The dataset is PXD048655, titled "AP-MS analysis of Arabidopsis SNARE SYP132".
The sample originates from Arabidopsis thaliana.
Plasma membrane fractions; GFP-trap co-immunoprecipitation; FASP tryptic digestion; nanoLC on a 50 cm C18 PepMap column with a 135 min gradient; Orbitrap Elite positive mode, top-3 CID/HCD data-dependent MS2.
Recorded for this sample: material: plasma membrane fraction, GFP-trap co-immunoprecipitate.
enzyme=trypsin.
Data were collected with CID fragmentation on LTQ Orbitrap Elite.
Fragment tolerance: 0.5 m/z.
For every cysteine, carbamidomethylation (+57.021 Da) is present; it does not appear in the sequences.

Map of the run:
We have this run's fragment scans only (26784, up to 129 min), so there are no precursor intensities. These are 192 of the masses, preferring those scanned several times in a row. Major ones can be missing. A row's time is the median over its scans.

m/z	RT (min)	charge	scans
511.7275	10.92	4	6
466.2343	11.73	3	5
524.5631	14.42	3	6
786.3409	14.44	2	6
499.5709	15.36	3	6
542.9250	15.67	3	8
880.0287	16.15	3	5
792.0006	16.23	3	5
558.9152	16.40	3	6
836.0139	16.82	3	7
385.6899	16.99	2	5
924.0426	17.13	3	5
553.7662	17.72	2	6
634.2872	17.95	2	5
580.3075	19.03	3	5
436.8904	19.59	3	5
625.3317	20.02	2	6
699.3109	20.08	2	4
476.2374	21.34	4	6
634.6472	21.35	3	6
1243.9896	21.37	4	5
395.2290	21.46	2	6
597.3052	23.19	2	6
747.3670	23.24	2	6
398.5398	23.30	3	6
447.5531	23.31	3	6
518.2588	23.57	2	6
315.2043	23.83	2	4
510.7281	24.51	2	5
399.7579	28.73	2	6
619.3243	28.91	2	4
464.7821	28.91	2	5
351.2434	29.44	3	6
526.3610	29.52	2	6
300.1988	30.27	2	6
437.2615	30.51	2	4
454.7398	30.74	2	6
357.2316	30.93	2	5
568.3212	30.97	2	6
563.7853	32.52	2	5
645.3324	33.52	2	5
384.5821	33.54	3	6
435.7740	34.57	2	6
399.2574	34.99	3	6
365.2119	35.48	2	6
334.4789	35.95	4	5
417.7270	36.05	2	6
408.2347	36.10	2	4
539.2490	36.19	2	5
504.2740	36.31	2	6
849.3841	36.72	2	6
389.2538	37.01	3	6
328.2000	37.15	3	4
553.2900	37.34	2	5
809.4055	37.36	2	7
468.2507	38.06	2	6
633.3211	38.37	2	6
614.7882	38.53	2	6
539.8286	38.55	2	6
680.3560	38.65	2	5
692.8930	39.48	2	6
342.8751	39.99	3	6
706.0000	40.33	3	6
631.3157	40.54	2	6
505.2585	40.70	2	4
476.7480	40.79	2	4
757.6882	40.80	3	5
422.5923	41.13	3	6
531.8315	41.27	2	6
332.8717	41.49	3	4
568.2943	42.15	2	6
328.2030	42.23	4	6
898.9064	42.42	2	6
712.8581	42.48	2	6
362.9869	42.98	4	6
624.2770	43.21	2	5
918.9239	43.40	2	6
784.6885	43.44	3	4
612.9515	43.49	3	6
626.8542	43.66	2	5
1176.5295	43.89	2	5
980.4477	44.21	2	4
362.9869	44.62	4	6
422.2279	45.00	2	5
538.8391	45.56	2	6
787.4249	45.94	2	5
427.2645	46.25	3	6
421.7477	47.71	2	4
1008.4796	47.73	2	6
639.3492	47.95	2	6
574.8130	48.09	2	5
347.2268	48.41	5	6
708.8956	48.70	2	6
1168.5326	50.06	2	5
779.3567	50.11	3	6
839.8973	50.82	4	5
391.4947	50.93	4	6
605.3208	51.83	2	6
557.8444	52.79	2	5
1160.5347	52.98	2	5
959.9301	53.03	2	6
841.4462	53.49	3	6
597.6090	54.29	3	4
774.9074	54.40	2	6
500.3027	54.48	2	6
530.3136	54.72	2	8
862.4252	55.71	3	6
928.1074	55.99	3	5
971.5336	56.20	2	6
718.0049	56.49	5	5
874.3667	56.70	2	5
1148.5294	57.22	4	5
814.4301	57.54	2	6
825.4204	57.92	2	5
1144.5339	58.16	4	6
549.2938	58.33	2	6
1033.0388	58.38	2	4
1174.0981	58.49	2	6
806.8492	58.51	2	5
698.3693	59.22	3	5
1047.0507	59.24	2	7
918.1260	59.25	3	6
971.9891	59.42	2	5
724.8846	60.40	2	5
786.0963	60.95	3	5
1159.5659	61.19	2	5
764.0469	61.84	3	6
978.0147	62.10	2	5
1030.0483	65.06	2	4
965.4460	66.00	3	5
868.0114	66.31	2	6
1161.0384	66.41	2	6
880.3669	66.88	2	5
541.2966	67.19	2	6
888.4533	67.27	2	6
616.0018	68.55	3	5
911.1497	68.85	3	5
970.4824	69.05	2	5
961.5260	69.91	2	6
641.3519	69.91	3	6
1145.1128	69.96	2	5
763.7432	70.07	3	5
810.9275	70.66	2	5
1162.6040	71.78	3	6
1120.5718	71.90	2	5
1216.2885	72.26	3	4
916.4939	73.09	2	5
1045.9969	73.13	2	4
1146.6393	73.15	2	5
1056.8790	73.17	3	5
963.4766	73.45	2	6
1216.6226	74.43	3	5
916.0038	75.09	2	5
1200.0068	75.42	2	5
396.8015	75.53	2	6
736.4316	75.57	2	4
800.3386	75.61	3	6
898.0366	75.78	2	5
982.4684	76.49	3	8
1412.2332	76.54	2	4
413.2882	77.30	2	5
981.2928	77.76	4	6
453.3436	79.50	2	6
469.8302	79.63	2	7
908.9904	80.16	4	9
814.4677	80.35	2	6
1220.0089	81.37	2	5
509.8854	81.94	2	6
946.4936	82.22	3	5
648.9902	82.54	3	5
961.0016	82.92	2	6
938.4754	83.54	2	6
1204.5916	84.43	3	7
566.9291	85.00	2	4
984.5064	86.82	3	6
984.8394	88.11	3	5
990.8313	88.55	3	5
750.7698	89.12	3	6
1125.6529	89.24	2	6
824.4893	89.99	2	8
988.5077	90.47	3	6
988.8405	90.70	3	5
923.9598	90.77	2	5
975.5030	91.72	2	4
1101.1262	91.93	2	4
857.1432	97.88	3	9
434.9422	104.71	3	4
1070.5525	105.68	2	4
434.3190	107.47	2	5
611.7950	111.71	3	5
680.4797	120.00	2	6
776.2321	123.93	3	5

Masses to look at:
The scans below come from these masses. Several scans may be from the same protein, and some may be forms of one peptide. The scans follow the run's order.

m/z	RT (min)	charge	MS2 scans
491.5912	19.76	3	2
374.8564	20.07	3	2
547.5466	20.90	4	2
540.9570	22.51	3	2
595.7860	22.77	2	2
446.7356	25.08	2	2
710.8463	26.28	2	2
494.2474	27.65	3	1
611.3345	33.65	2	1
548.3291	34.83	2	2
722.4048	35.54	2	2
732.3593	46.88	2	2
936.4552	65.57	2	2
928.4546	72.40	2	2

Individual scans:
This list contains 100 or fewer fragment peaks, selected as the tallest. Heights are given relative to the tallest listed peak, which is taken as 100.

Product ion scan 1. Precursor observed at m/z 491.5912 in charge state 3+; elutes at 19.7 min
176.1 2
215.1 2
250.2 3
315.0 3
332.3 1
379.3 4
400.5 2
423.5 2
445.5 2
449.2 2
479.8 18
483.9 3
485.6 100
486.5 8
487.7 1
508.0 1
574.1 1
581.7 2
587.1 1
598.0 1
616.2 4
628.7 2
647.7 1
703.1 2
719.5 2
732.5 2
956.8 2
Assigned peaks: 250.2: y(4)++, 628.7: y(5)+ +E, 315.0: y(5)++, 379.3: y(6)++ +E, 616.2: y(10)++, 423.5: b(7)++, 485.6: parent-H2O+++
Proposed peptide: ELTDKEEEVRPK
Match confidence: 0.99
Other candidates: none found
From: NO-associated protein 1, chloroplastic/mitochondrial (NOA1, Q66GP9)

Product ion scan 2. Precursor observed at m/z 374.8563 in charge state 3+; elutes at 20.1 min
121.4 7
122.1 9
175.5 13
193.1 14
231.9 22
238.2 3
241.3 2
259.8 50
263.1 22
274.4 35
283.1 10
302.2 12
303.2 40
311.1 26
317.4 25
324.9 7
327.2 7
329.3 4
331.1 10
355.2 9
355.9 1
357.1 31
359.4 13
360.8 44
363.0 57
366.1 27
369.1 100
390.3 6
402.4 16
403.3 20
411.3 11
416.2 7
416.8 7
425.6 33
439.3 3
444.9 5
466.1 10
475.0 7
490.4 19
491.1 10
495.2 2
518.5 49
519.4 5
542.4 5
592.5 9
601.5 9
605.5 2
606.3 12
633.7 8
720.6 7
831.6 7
Assigned peaks: 274.4: y(2)+ +VR, 403.3: y(3)+ +E, 518.5: y(4)+ +D, 259.8: y(4)++, 317.4: y(5)++ +D, 327.2: b(3)+ +ARV, 490.4: b(4)+ +Y, 605.5: b(5)+ +D, 303.2: b(5)++, 720.6: b(6)+ +D, 360.8: b(6)++, 425.6: b(7)++ +E, 475.0: b(8)++ +V, 439.3: y(7)-H2O++, 831.6: b(7)-H2O+, 466.1: b(8)-H2O++, 369.1: parent-H2O+++, 519.4: y(4)+ 13C
Proposed peptide: ARVYDDEVR
Match confidence: 0.80
Other candidates: something unlisted, 0.20
From: Ribulose bisphosphate carboxylase/oxygenase activase, chloroplastic (RCA, P10896), if the peptide is right

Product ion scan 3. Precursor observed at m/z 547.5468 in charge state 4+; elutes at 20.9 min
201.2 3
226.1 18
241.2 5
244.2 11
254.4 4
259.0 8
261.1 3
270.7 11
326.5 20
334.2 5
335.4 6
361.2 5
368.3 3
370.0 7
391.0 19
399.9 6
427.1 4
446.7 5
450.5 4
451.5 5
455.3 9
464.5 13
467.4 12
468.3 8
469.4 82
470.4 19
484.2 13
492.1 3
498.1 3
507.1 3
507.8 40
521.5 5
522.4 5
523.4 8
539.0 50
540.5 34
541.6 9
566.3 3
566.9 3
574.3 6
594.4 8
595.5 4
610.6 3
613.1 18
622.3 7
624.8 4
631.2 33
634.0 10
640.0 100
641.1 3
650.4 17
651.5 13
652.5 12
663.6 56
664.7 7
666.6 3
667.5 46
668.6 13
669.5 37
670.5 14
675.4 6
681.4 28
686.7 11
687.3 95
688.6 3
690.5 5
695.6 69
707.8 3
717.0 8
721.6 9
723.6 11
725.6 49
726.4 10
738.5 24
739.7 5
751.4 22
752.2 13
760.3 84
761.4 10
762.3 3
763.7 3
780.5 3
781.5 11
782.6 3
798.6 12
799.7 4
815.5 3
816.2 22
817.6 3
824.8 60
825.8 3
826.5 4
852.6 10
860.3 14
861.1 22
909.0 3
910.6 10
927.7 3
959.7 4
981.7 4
Assigned peaks: 244.2: y(2)+ +PK, 469.4: y(4)+ +PK, 540.5: y(5)+ +A, 669.5: y(6)+ +E, 798.6: y(7)+ +E, 927.7: y(8)+ +E, 613.1: y(11)++ +PAE, 725.6: y(13)++ +PK, 507.8: y(14)+++ +A, 861.1: y(16)++ +AE, 910.6: y(17)++ +V, 640.0: y(18)+++ +P, 663.6: y(19)+++ +A, 687.3: y(20)+++ +A, 368.3: b(4)+, 467.4: b(5)+ +V, 667.5: b(7)+ +AE, 738.5: b(8)+ +A, 631.2: b(13)++, 695.6: b(14)++ +E, 760.3: b(15)++ +E, 824.8: b(16)++ +E, 860.3: b(17)++ +A, 523.4: y(5)-NH3+, 780.5: y(7)-H2O+, 781.5: y(7)-NH3+, 650.4: b(7)-NH3+, 817.6: b(9)-H2O+, 470.4: y(4)+ 13C, 541.6: y(5)+ 13C, 668.6: b(7)+ 13C, 670.5: y(6)+ 13C, 782.6: y(7)-NH3+ 13C, 799.7: y(7)+ 13C
Proposed peptide: KAAPVAEAPKPAEEEEAPKPK
Match confidence: 0.99
Other candidates: none found
From: Probable elongation factor 1-gamma 2 (At1g57720, Q9FVT2)

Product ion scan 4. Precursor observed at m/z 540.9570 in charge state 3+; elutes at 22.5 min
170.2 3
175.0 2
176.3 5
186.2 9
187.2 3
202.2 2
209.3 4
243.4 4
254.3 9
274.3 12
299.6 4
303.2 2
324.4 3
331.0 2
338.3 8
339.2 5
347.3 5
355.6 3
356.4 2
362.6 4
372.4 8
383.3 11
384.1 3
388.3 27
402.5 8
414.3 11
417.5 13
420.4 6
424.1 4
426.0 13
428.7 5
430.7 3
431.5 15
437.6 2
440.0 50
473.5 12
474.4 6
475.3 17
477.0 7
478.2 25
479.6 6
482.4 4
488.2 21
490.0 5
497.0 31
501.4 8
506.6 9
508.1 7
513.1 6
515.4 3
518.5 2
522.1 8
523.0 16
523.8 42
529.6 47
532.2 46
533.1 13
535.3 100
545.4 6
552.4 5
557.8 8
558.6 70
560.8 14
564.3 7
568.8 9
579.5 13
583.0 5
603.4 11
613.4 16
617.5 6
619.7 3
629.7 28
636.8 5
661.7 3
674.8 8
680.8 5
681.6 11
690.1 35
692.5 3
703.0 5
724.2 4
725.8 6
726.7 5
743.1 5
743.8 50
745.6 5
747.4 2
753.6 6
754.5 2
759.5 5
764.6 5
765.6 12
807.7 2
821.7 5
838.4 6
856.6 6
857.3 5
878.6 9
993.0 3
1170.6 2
Assigned peaks: 274.3: y(2)+ +VR, 388.3: y(3)+ +N, 501.4: y(4)+ +I, 558.6: y(5)+ +G, 629.7: y(6)+ +A, 743.8: y(7)+ +N, 856.6: y(8)+ +I, 522.1: y(10)++ +GE, 690.1: y(13)++ +HAQ, 243.4: b(2)+ +NK, 579.5: b(5)+ +HAQ, 765.6: b(7)+ +GE, 383.3: b(7)++, 878.6: b(8)+ +I, 440.0: b(8)++, 497.0: b(9)++ +N, 532.2: b(10)++ +A, 560.8: b(11)++ +G, 617.5: b(12)++ +I, 674.8: b(13)++ +N, 724.2: b(14)++ +V, 488.2: b(9)-H2O++, 535.3: parent-H2O+++
Proposed peptide: NKHAQGEINAGINVR
Match confidence: 0.99
Other candidates: none found
From: T-complex protein 1 subunit delta (CCT4, Q9LV21)

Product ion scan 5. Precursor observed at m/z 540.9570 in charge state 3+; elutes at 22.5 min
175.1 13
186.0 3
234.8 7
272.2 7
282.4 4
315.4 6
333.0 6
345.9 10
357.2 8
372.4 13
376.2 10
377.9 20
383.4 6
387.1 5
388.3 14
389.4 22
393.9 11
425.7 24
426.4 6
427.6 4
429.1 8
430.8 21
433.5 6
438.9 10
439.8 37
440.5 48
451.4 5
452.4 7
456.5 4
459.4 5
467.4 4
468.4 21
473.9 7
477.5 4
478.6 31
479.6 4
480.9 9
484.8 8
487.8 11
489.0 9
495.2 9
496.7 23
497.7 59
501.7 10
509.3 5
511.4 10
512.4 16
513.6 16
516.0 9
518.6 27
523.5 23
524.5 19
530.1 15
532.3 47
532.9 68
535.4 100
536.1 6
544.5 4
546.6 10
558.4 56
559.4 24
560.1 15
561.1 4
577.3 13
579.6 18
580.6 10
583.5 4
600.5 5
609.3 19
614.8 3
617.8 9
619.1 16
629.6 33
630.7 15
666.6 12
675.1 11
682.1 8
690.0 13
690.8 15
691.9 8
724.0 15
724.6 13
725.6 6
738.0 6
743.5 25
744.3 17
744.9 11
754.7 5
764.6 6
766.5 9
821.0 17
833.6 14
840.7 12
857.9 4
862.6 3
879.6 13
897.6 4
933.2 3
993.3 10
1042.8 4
Same precursor as scan 4 and at about the same time. Shared peaks include that scan's b(10)++, b(12)++, b(14)++, y(3)+, y(5)+, y(6)+, y(7)+ and y(13)++.
Assigned peaks: 175.1: y(1)+ +R, 388.3: y(3)+ +NV, 558.4: y(5)+ +GI, 629.6: y(6)+ +A, 743.5: y(7)+ +N, 372.4: y(7)++, 429.1: y(8)++ +I, 1042.8: y(10)+ +GE, 690.0: y(13)++ +HAQ, 451.4: b(4)+, 383.4: b(7)++ +QGE, 439.8: b(8)++ +I, 532.3: b(10)++ +NA, 617.8: b(12)++ +GI, 724.0: b(14)++ +NV, 523.5: b(10)-H2O++, 535.4: parent-H2O+++, 559.4: y(5)+ 13C, 630.7: y(6)+ 13C
Proposed peptide: NKHAQGEINAGINVR
Match confidence: 0.99
Other candidates: none found
From: T-complex protein 1 subunit delta (CCT4, Q9LV21)

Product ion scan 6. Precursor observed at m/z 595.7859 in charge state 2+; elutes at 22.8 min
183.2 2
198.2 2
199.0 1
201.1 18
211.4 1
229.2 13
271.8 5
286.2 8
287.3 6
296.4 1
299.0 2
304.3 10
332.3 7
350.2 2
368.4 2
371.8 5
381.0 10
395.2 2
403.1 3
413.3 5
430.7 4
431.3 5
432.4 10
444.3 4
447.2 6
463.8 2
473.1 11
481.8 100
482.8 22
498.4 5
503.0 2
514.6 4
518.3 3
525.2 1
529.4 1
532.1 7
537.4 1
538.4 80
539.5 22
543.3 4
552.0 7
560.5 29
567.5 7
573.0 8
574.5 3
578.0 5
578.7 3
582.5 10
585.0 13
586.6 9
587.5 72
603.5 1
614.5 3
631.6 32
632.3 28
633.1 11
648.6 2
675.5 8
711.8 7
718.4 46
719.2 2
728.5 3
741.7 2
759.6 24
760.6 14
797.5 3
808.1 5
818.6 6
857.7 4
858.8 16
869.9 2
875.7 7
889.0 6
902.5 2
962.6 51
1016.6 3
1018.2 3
Assigned peaks: 304.3: y(2)+ +ER, 432.4: y(3)+ +K, 560.5: y(4)+ +Q, 631.6: y(5)+ +A, 760.6: y(6)+ +E, 381.0: y(6)++, 875.7: y(7)+ +D, 962.6: y(8)+ +S, 481.8: y(8)++, 538.4: y(9)++ +I, 229.2: b(2)+ +DI, 431.3: b(4)+ +SD, 1016.6: b(9)+, 614.5: y(5)-NH3+, 857.7: y(7)-H2O+, 473.1: y(8)-H2O++, 413.3: b(4)-H2O+
Proposed peptide: DISDEAQKER
Match confidence: 0.99
Other candidates: none found
From: Probable elongation factor 1-gamma 2 (At1g57720, Q9FVT2) (or a close relative)

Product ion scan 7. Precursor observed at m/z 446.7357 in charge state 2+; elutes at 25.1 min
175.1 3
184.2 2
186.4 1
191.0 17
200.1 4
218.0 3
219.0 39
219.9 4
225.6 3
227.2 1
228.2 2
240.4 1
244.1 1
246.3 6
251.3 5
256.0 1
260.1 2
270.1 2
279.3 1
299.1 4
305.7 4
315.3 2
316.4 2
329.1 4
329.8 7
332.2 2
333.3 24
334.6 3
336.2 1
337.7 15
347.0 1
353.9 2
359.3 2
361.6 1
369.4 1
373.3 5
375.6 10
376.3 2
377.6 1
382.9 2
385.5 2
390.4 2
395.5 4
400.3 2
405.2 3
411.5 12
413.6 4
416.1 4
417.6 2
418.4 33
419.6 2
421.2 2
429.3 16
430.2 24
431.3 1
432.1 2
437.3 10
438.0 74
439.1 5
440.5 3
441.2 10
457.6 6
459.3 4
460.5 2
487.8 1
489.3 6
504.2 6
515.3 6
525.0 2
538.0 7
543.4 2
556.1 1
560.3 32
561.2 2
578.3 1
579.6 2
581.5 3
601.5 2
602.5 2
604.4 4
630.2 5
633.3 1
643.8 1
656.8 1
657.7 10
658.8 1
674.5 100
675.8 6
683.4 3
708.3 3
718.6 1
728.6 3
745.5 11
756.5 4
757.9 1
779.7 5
Assigned peaks: 175.1: y(1)+ +R, 246.3: y(2)+ +A, 674.5: y(6)+, 337.7: y(6)++, 745.5: y(7)+ +A, 219.0: b(2)+ +FA, 228.2: y(2)-H2O+, 430.2: y(4)-NH3+, 191.0: a(2)+, 333.3: y(3)+ or b(3)+, 429.3: b(4)-NH3+ or y(4)-H2O+, 560.3: y(5)+ or b(5)+, 438.0: parent-H2O++, 431.3: y(4)-NH3+ 13C
Proposed peptide: FANINSAR
Match confidence: 0.99
Other candidates: none found
From: T-complex protein 1 subunit delta (CCT4, Q9LV21)

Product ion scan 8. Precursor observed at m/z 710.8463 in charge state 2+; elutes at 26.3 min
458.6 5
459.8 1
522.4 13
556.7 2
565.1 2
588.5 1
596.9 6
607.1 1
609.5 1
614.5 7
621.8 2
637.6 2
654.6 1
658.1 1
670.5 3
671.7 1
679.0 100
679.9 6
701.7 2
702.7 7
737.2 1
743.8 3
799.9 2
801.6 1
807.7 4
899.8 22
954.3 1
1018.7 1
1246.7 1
Assigned peaks: 522.4: y(4)+, 637.6: y(5)+ +D, 807.7: y(7)+ +AV, 596.9: y(10)++ +RND, 614.5: b(5)+, 899.8: b(8)+ +AVD
Proposed peptide: IDRNDAVDSM(ox)LR
Match confidence: 0.99
Other candidates: none found
From: hypothetical protein (AT9943_LOCUS7852, A0A7G2EEC1)

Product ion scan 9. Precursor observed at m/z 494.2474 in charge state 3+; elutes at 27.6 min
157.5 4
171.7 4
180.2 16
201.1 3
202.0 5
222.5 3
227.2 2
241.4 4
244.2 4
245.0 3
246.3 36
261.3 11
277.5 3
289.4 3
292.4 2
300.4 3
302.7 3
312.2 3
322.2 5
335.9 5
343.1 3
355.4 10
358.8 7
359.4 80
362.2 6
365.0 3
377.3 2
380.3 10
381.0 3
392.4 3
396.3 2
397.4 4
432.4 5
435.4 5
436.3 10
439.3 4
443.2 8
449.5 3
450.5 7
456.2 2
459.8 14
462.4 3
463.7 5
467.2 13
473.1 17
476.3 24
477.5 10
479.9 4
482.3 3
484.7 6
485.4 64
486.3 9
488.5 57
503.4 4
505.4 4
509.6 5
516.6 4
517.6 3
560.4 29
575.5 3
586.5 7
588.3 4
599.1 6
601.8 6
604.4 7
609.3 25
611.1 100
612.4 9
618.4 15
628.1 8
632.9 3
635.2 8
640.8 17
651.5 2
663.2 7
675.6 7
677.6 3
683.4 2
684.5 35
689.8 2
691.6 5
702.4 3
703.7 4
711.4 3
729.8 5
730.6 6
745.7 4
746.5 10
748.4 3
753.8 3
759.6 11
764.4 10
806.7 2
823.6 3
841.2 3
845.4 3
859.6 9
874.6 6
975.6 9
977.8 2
Assigned peaks: 246.3: y(2)+ +AR, 476.3: y(4)+ +DD, 604.4: y(5)+ +K, 359.4: y(6)++ +I, 560.4: y(10)++, 611.1: y(11)++ +T, 684.5: y(12)++ +M(ox), 261.3: b(2)+ +IM(ox), 362.2: b(3)+ +T, 764.4: b(7)+, 618.4: b(11)++, 746.5: b(7)-H2O+, 609.3: b(11)-H2O++, 488.5: parent-H2O+++, 477.5: y(4)+ 13C
Proposed peptide: IM(ox)TSTVDIKDDAR
Match confidence: 0.99
Other candidates: none found
From: Uncharacterized protein At2g34160 (At2g34160, O22969)

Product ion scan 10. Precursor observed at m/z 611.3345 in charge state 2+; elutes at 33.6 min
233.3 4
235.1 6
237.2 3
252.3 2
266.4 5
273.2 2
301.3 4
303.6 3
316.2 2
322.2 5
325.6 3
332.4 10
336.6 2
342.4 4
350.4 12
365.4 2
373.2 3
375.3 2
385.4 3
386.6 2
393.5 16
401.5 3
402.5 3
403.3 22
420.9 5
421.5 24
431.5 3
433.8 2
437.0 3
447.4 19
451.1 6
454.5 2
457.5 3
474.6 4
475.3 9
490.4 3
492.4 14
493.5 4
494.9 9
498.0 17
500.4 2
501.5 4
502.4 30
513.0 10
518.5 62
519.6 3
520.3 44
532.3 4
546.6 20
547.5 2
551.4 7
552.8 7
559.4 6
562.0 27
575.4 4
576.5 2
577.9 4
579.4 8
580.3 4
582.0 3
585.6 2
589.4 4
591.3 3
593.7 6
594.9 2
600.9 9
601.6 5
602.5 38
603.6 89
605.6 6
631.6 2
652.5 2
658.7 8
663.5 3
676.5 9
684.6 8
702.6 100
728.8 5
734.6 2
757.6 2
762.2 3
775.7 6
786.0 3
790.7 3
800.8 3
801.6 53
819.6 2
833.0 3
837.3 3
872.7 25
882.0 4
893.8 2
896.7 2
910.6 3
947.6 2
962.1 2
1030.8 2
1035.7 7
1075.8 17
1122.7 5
Assigned peaks: 447.4: y(3)+ +YHK, 546.6: y(4)+ +V, 603.6: y(5)+ +G, 702.6: y(6)+ +V, 801.6: y(7)+ +V, 872.7: y(8)+ +A, 1035.7: y(9)+ +Y, 518.5: y(9)++, 562.0: y(10)++ +S, 350.4: b(3)+ +VSY, 421.5: b(4)+ +A, 520.3: b(5)+ +V, 676.5: b(7)+ +VG, 775.7: b(8)+ +V, 1075.8: b(10)+ +YH, 266.4: y(2)-H2O+, 332.4: b(3)-H2O+, 403.3: b(4)-H2O+, 502.4: b(5)-H2O+, 601.6: b(6)-H2O+, 658.7: b(7)-H2O+, 757.6: b(8)-H2O+, 393.5: a(4)+, 602.5: parent-H2O++, 547.5: y(4)+ 13C
Proposed peptide: VSYAVVGVYHK
Match confidence: 0.99
Other candidates: none found
From: Anthranilate phosphoribosyltransferase, chloroplastic (PAT1, Q02166)

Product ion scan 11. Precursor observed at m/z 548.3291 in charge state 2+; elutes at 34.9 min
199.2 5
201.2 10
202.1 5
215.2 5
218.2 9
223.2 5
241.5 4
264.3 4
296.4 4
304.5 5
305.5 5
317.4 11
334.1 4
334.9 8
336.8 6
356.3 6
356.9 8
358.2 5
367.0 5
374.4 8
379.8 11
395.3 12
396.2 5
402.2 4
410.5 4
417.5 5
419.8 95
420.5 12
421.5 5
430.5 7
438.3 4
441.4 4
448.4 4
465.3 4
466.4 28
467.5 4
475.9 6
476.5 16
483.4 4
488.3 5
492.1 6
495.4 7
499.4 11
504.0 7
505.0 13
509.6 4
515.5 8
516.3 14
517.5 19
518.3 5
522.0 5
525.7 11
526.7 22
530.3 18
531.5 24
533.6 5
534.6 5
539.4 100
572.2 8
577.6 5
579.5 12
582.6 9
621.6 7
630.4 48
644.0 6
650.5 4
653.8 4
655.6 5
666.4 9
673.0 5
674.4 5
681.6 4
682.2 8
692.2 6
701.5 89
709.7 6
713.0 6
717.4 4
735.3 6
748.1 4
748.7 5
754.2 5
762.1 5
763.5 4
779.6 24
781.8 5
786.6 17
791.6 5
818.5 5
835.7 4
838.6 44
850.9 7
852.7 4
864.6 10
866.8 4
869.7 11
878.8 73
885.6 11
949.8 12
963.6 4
Assigned peaks: 218.2: y(2)+ +AK, 317.4: y(3)+ +V, 430.5: y(4)+ +I, 517.5: y(5)+ +S, 630.4: y(6)+ +L, 701.5: y(7)+ +A, 838.6: y(8)+ +H, 419.8: y(8)++, 476.5: y(9)++ +L, 505.0: y(10)++ +G, 395.3: b(4)+, 466.4: b(5)+ +A, 579.5: b(6)+ +L, 666.4: b(7)+ +S, 779.6: b(8)+ +I, 878.8: b(9)+ +V, 949.8: b(10)+ +A, 499.4: y(5)-H2O+, 448.4: b(5)-H2O+, 539.4: parent-H2O++, 467.5: b(5)+ 13C
Proposed peptide: SGLHALSIVAK
Match confidence: 0.99
Other candidates: none found
From: SufE-like protein 1, chloroplastic/mitochondrial (SUFE1, Q84W65)

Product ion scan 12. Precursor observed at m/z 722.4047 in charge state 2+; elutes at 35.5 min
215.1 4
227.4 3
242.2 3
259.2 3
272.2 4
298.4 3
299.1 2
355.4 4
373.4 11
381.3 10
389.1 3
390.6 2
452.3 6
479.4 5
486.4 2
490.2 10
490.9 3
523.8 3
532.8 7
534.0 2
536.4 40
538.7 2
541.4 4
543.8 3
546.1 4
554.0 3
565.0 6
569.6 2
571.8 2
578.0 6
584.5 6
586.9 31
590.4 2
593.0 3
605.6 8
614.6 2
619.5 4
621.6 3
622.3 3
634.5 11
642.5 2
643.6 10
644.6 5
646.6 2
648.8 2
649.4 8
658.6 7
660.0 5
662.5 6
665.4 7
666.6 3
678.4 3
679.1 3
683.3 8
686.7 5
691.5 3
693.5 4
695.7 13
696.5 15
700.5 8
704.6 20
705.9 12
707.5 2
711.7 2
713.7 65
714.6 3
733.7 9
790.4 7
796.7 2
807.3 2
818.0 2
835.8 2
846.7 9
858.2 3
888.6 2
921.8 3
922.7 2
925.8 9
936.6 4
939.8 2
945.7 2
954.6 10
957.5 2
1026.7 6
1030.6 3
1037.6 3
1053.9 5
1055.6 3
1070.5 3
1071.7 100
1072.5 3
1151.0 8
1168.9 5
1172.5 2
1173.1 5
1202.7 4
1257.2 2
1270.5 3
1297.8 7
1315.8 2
Assigned peaks: 490.2: y(4)+, 605.6: y(5)+ +D, 733.7: y(6)+ +K, 846.7: y(7)+ +L, 1071.7: y(9)+ +PQ, 536.4: y(9)++, 586.9: y(10)++ +T, 643.6: y(11)++ +L, 272.2: b(3)+ +SAL, 373.4: b(4)+ +T, 711.7: b(7)+ +PQL, 954.6: b(9)+ +KD, 1055.6: b(10)+ +T, 1168.9: b(11)+ +L, 1297.8: b(12)+ +E, 649.4: b(12)++, 634.5: y(11)-H2O++, 355.4: b(4)-H2O+, 693.5: b(7)-H2O+, 936.6: b(9)-H2O+, 713.7: parent-H2O++
Proposed peptide: SALTPQLKDTLEK
Match confidence: 0.99
Other candidates: none found
From: Monothiol glutaredoxin-S14, chloroplastic (GRXS14, Q84Y95)

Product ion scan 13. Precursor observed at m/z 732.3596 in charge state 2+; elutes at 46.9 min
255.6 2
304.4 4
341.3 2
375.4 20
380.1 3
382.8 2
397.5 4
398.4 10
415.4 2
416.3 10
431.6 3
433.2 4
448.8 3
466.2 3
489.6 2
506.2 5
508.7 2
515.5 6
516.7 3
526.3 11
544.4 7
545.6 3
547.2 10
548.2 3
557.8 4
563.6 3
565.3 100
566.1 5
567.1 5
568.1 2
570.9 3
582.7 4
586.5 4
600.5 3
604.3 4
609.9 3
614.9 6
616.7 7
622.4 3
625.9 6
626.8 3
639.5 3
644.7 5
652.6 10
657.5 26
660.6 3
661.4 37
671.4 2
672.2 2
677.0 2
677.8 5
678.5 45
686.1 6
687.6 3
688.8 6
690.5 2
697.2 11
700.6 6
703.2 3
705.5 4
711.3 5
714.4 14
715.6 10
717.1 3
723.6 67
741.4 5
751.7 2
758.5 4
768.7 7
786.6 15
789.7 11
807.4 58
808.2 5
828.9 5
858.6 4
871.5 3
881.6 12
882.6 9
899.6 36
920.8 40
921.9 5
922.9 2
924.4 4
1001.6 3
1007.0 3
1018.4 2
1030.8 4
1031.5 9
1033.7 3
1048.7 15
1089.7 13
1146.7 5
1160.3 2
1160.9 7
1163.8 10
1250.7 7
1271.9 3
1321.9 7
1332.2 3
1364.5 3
Assigned peaks: 304.4: y(2)+ +ER, 375.4: y(3)+ +A, 565.3: y(4)+ +W(kyn), 678.5: y(5)+ +I, 807.4: y(6)+ +E, 920.8: y(7)+ +L, 1048.7: y(8)+ +Q, 1163.8: y(9)+ +D, 1250.7: y(10)+ +S, 1321.9: y(11)+ +A, 661.4: y(11)++, 697.2: y(12)++ +A, 416.3: b(5)+, 544.4: b(6)+ +Q, 657.5: b(7)+ +L, 786.6: b(8)+ +E, 899.6: b(9)+ +I, 1089.7: b(10)+ +W(kyn), 660.6: y(5)-H2O+, 789.7: y(6)-H2O+, 1146.7: y(9)-NH3+, 652.6: y(11)-H2O++, 398.4: b(5)-H2O+, 526.3: b(6)-H2O+, 639.5: b(7)-H2O+, 881.6: b(9)-H2O+, 1271.9: b(12)-H2O+, 723.6: parent-H2O++, 545.6: b(6)+ 13C, 808.2: y(6)+ 13C, 921.9: y(7)+ 13C
Proposed peptide: AAASDQLEIW(kyn)AER
Match confidence: 0.90
Other candidates: none found
From: Cell division protein FtsY homolog, chloroplastic (CPFTSY, O80842)

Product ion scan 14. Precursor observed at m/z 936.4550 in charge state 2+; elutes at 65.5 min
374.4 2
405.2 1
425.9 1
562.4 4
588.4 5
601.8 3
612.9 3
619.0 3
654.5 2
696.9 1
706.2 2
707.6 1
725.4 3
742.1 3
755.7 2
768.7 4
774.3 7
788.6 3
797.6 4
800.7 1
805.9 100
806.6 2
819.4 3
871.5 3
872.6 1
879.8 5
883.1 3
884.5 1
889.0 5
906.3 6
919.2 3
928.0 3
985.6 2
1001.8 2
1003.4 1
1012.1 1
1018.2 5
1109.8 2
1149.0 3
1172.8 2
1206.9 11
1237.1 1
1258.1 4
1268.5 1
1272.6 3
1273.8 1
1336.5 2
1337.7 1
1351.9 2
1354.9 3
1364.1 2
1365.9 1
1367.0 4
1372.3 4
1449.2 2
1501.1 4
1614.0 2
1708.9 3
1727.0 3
Assigned peaks: 805.9: y(14)++, 871.5: b(7)+, 1272.6: b(11)+, 706.2: b(6)-H2O+, 1708.9: b(15)-NH3+, 872.6: b(7)+ 13C
Proposed peptide: DFPM(ox)CGFSNTVVQILK
Match confidence: 0.90
Other candidates: none found
From: Monothiol glutaredoxin-S14, chloroplastic (GRXS14, Q84Y95)

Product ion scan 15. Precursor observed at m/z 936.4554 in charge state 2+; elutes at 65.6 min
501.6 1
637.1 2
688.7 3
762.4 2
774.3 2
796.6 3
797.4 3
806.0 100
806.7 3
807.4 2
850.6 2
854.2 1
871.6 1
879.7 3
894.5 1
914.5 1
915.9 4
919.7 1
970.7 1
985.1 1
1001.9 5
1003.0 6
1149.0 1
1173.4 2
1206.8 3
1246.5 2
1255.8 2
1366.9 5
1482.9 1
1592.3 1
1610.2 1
Assigned peaks: 501.6: y(4)+, 1001.9: y(9)+, 796.6: y(14)-H2O++, 1255.8: b(11)-NH3+
Proposed peptide: DFPM(ox)CGFSNTVVQILK
Match confidence: 0.90
Other candidates: none found
From: Monothiol glutaredoxin-S14, chloroplastic (GRXS14, Q84Y95)

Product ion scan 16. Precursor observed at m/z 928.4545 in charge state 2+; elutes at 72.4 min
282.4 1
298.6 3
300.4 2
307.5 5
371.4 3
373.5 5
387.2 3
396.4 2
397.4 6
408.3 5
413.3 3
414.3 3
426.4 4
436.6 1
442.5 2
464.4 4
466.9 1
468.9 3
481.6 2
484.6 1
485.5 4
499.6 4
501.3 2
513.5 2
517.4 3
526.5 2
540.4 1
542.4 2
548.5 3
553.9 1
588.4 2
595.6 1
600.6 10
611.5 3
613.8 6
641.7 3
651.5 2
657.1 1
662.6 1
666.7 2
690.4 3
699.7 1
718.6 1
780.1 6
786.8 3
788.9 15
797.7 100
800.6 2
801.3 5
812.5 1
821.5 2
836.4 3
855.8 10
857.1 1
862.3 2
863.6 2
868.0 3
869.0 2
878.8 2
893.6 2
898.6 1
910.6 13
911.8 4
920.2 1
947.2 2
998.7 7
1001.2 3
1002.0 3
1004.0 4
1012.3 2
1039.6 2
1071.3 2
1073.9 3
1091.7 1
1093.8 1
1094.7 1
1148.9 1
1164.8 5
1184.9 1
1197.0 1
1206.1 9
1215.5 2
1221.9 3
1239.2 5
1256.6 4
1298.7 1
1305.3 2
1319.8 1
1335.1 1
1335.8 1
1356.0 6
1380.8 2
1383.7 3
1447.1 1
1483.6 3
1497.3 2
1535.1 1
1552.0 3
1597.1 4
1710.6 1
Assigned peaks: 373.5: y(3)+ +ILK, 600.6: y(5)+ +VQ, 1002.0: y(9)+, 1206.1: y(11)+ +GF, 797.7: y(14)++ +PMC, 1256.6: b(11)+, 1356.0: b(12)+ +V, 1597.1: b(14)+ +QI, 788.9: y(14)-H2O++, 690.4: b(6)-H2O+
Proposed peptide: DFPMCGFSNTVVQILK
Match confidence: 0.99
Other candidates: none found
From: Monothiol glutaredoxin-S14, chloroplastic (GRXS14, Q84Y95)

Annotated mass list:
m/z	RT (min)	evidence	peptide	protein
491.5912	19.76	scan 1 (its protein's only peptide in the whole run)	ELTDKEEEVRPK	NOA1 (rests on one peptide)
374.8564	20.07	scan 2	ARVYDDEVR (uncertain)	RCA, if the peptide is right
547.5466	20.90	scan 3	KAAPVAEAPKPAEEEEAPKPK	At1g57720
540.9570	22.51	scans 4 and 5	NKHAQGEINAGINVR	CCT4
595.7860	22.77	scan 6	DISDEAQKER	At1g57720 (or a close relative)
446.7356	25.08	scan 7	FANINSAR	CCT4
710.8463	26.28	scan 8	IDRNDAVDSM(ox)LR	hypothetical protein (A0A7G2EEC1)
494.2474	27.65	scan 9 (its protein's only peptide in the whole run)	IM(ox)TSTVDIKDDAR	At2g34160 (rests on one peptide)
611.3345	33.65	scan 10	VSYAVVGVYHK	PAT1
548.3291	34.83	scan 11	SGLHALSIVAK	SUFE1
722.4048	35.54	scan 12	SALTPQLKDTLEK	GRXS14
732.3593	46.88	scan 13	AAASDQLEIW(kyn)AER	CPFTSY
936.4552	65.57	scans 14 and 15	DFPM(ox)CGFSNTVVQILK	GRXS14
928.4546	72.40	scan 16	DFPMCGFSNTVVQILK	GRXS14

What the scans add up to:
- Scans 3 and 6: 2 peptides of Probable elongation factor 1-gamma 2 (At1g57720, Q9FVT2). These scans cover residues 232-252 and 381-390 of its 413 residues. 1 of the peptides could also come from a close relative.
- Scans 4, 5 and 7: 2 peptides of T-complex protein 1 subunit delta (CCT4, Q9LV21). These scans cover residues 31-38 and 479-493 of its 536 residues.
- Scans 12, 14, 15 and 16: 2 peptides of Monothiol glutaredoxin-S14, chloroplastic (GRXS14, Q84Y95). These scans cover residues 65-77 and 93-108 of its 173 residues.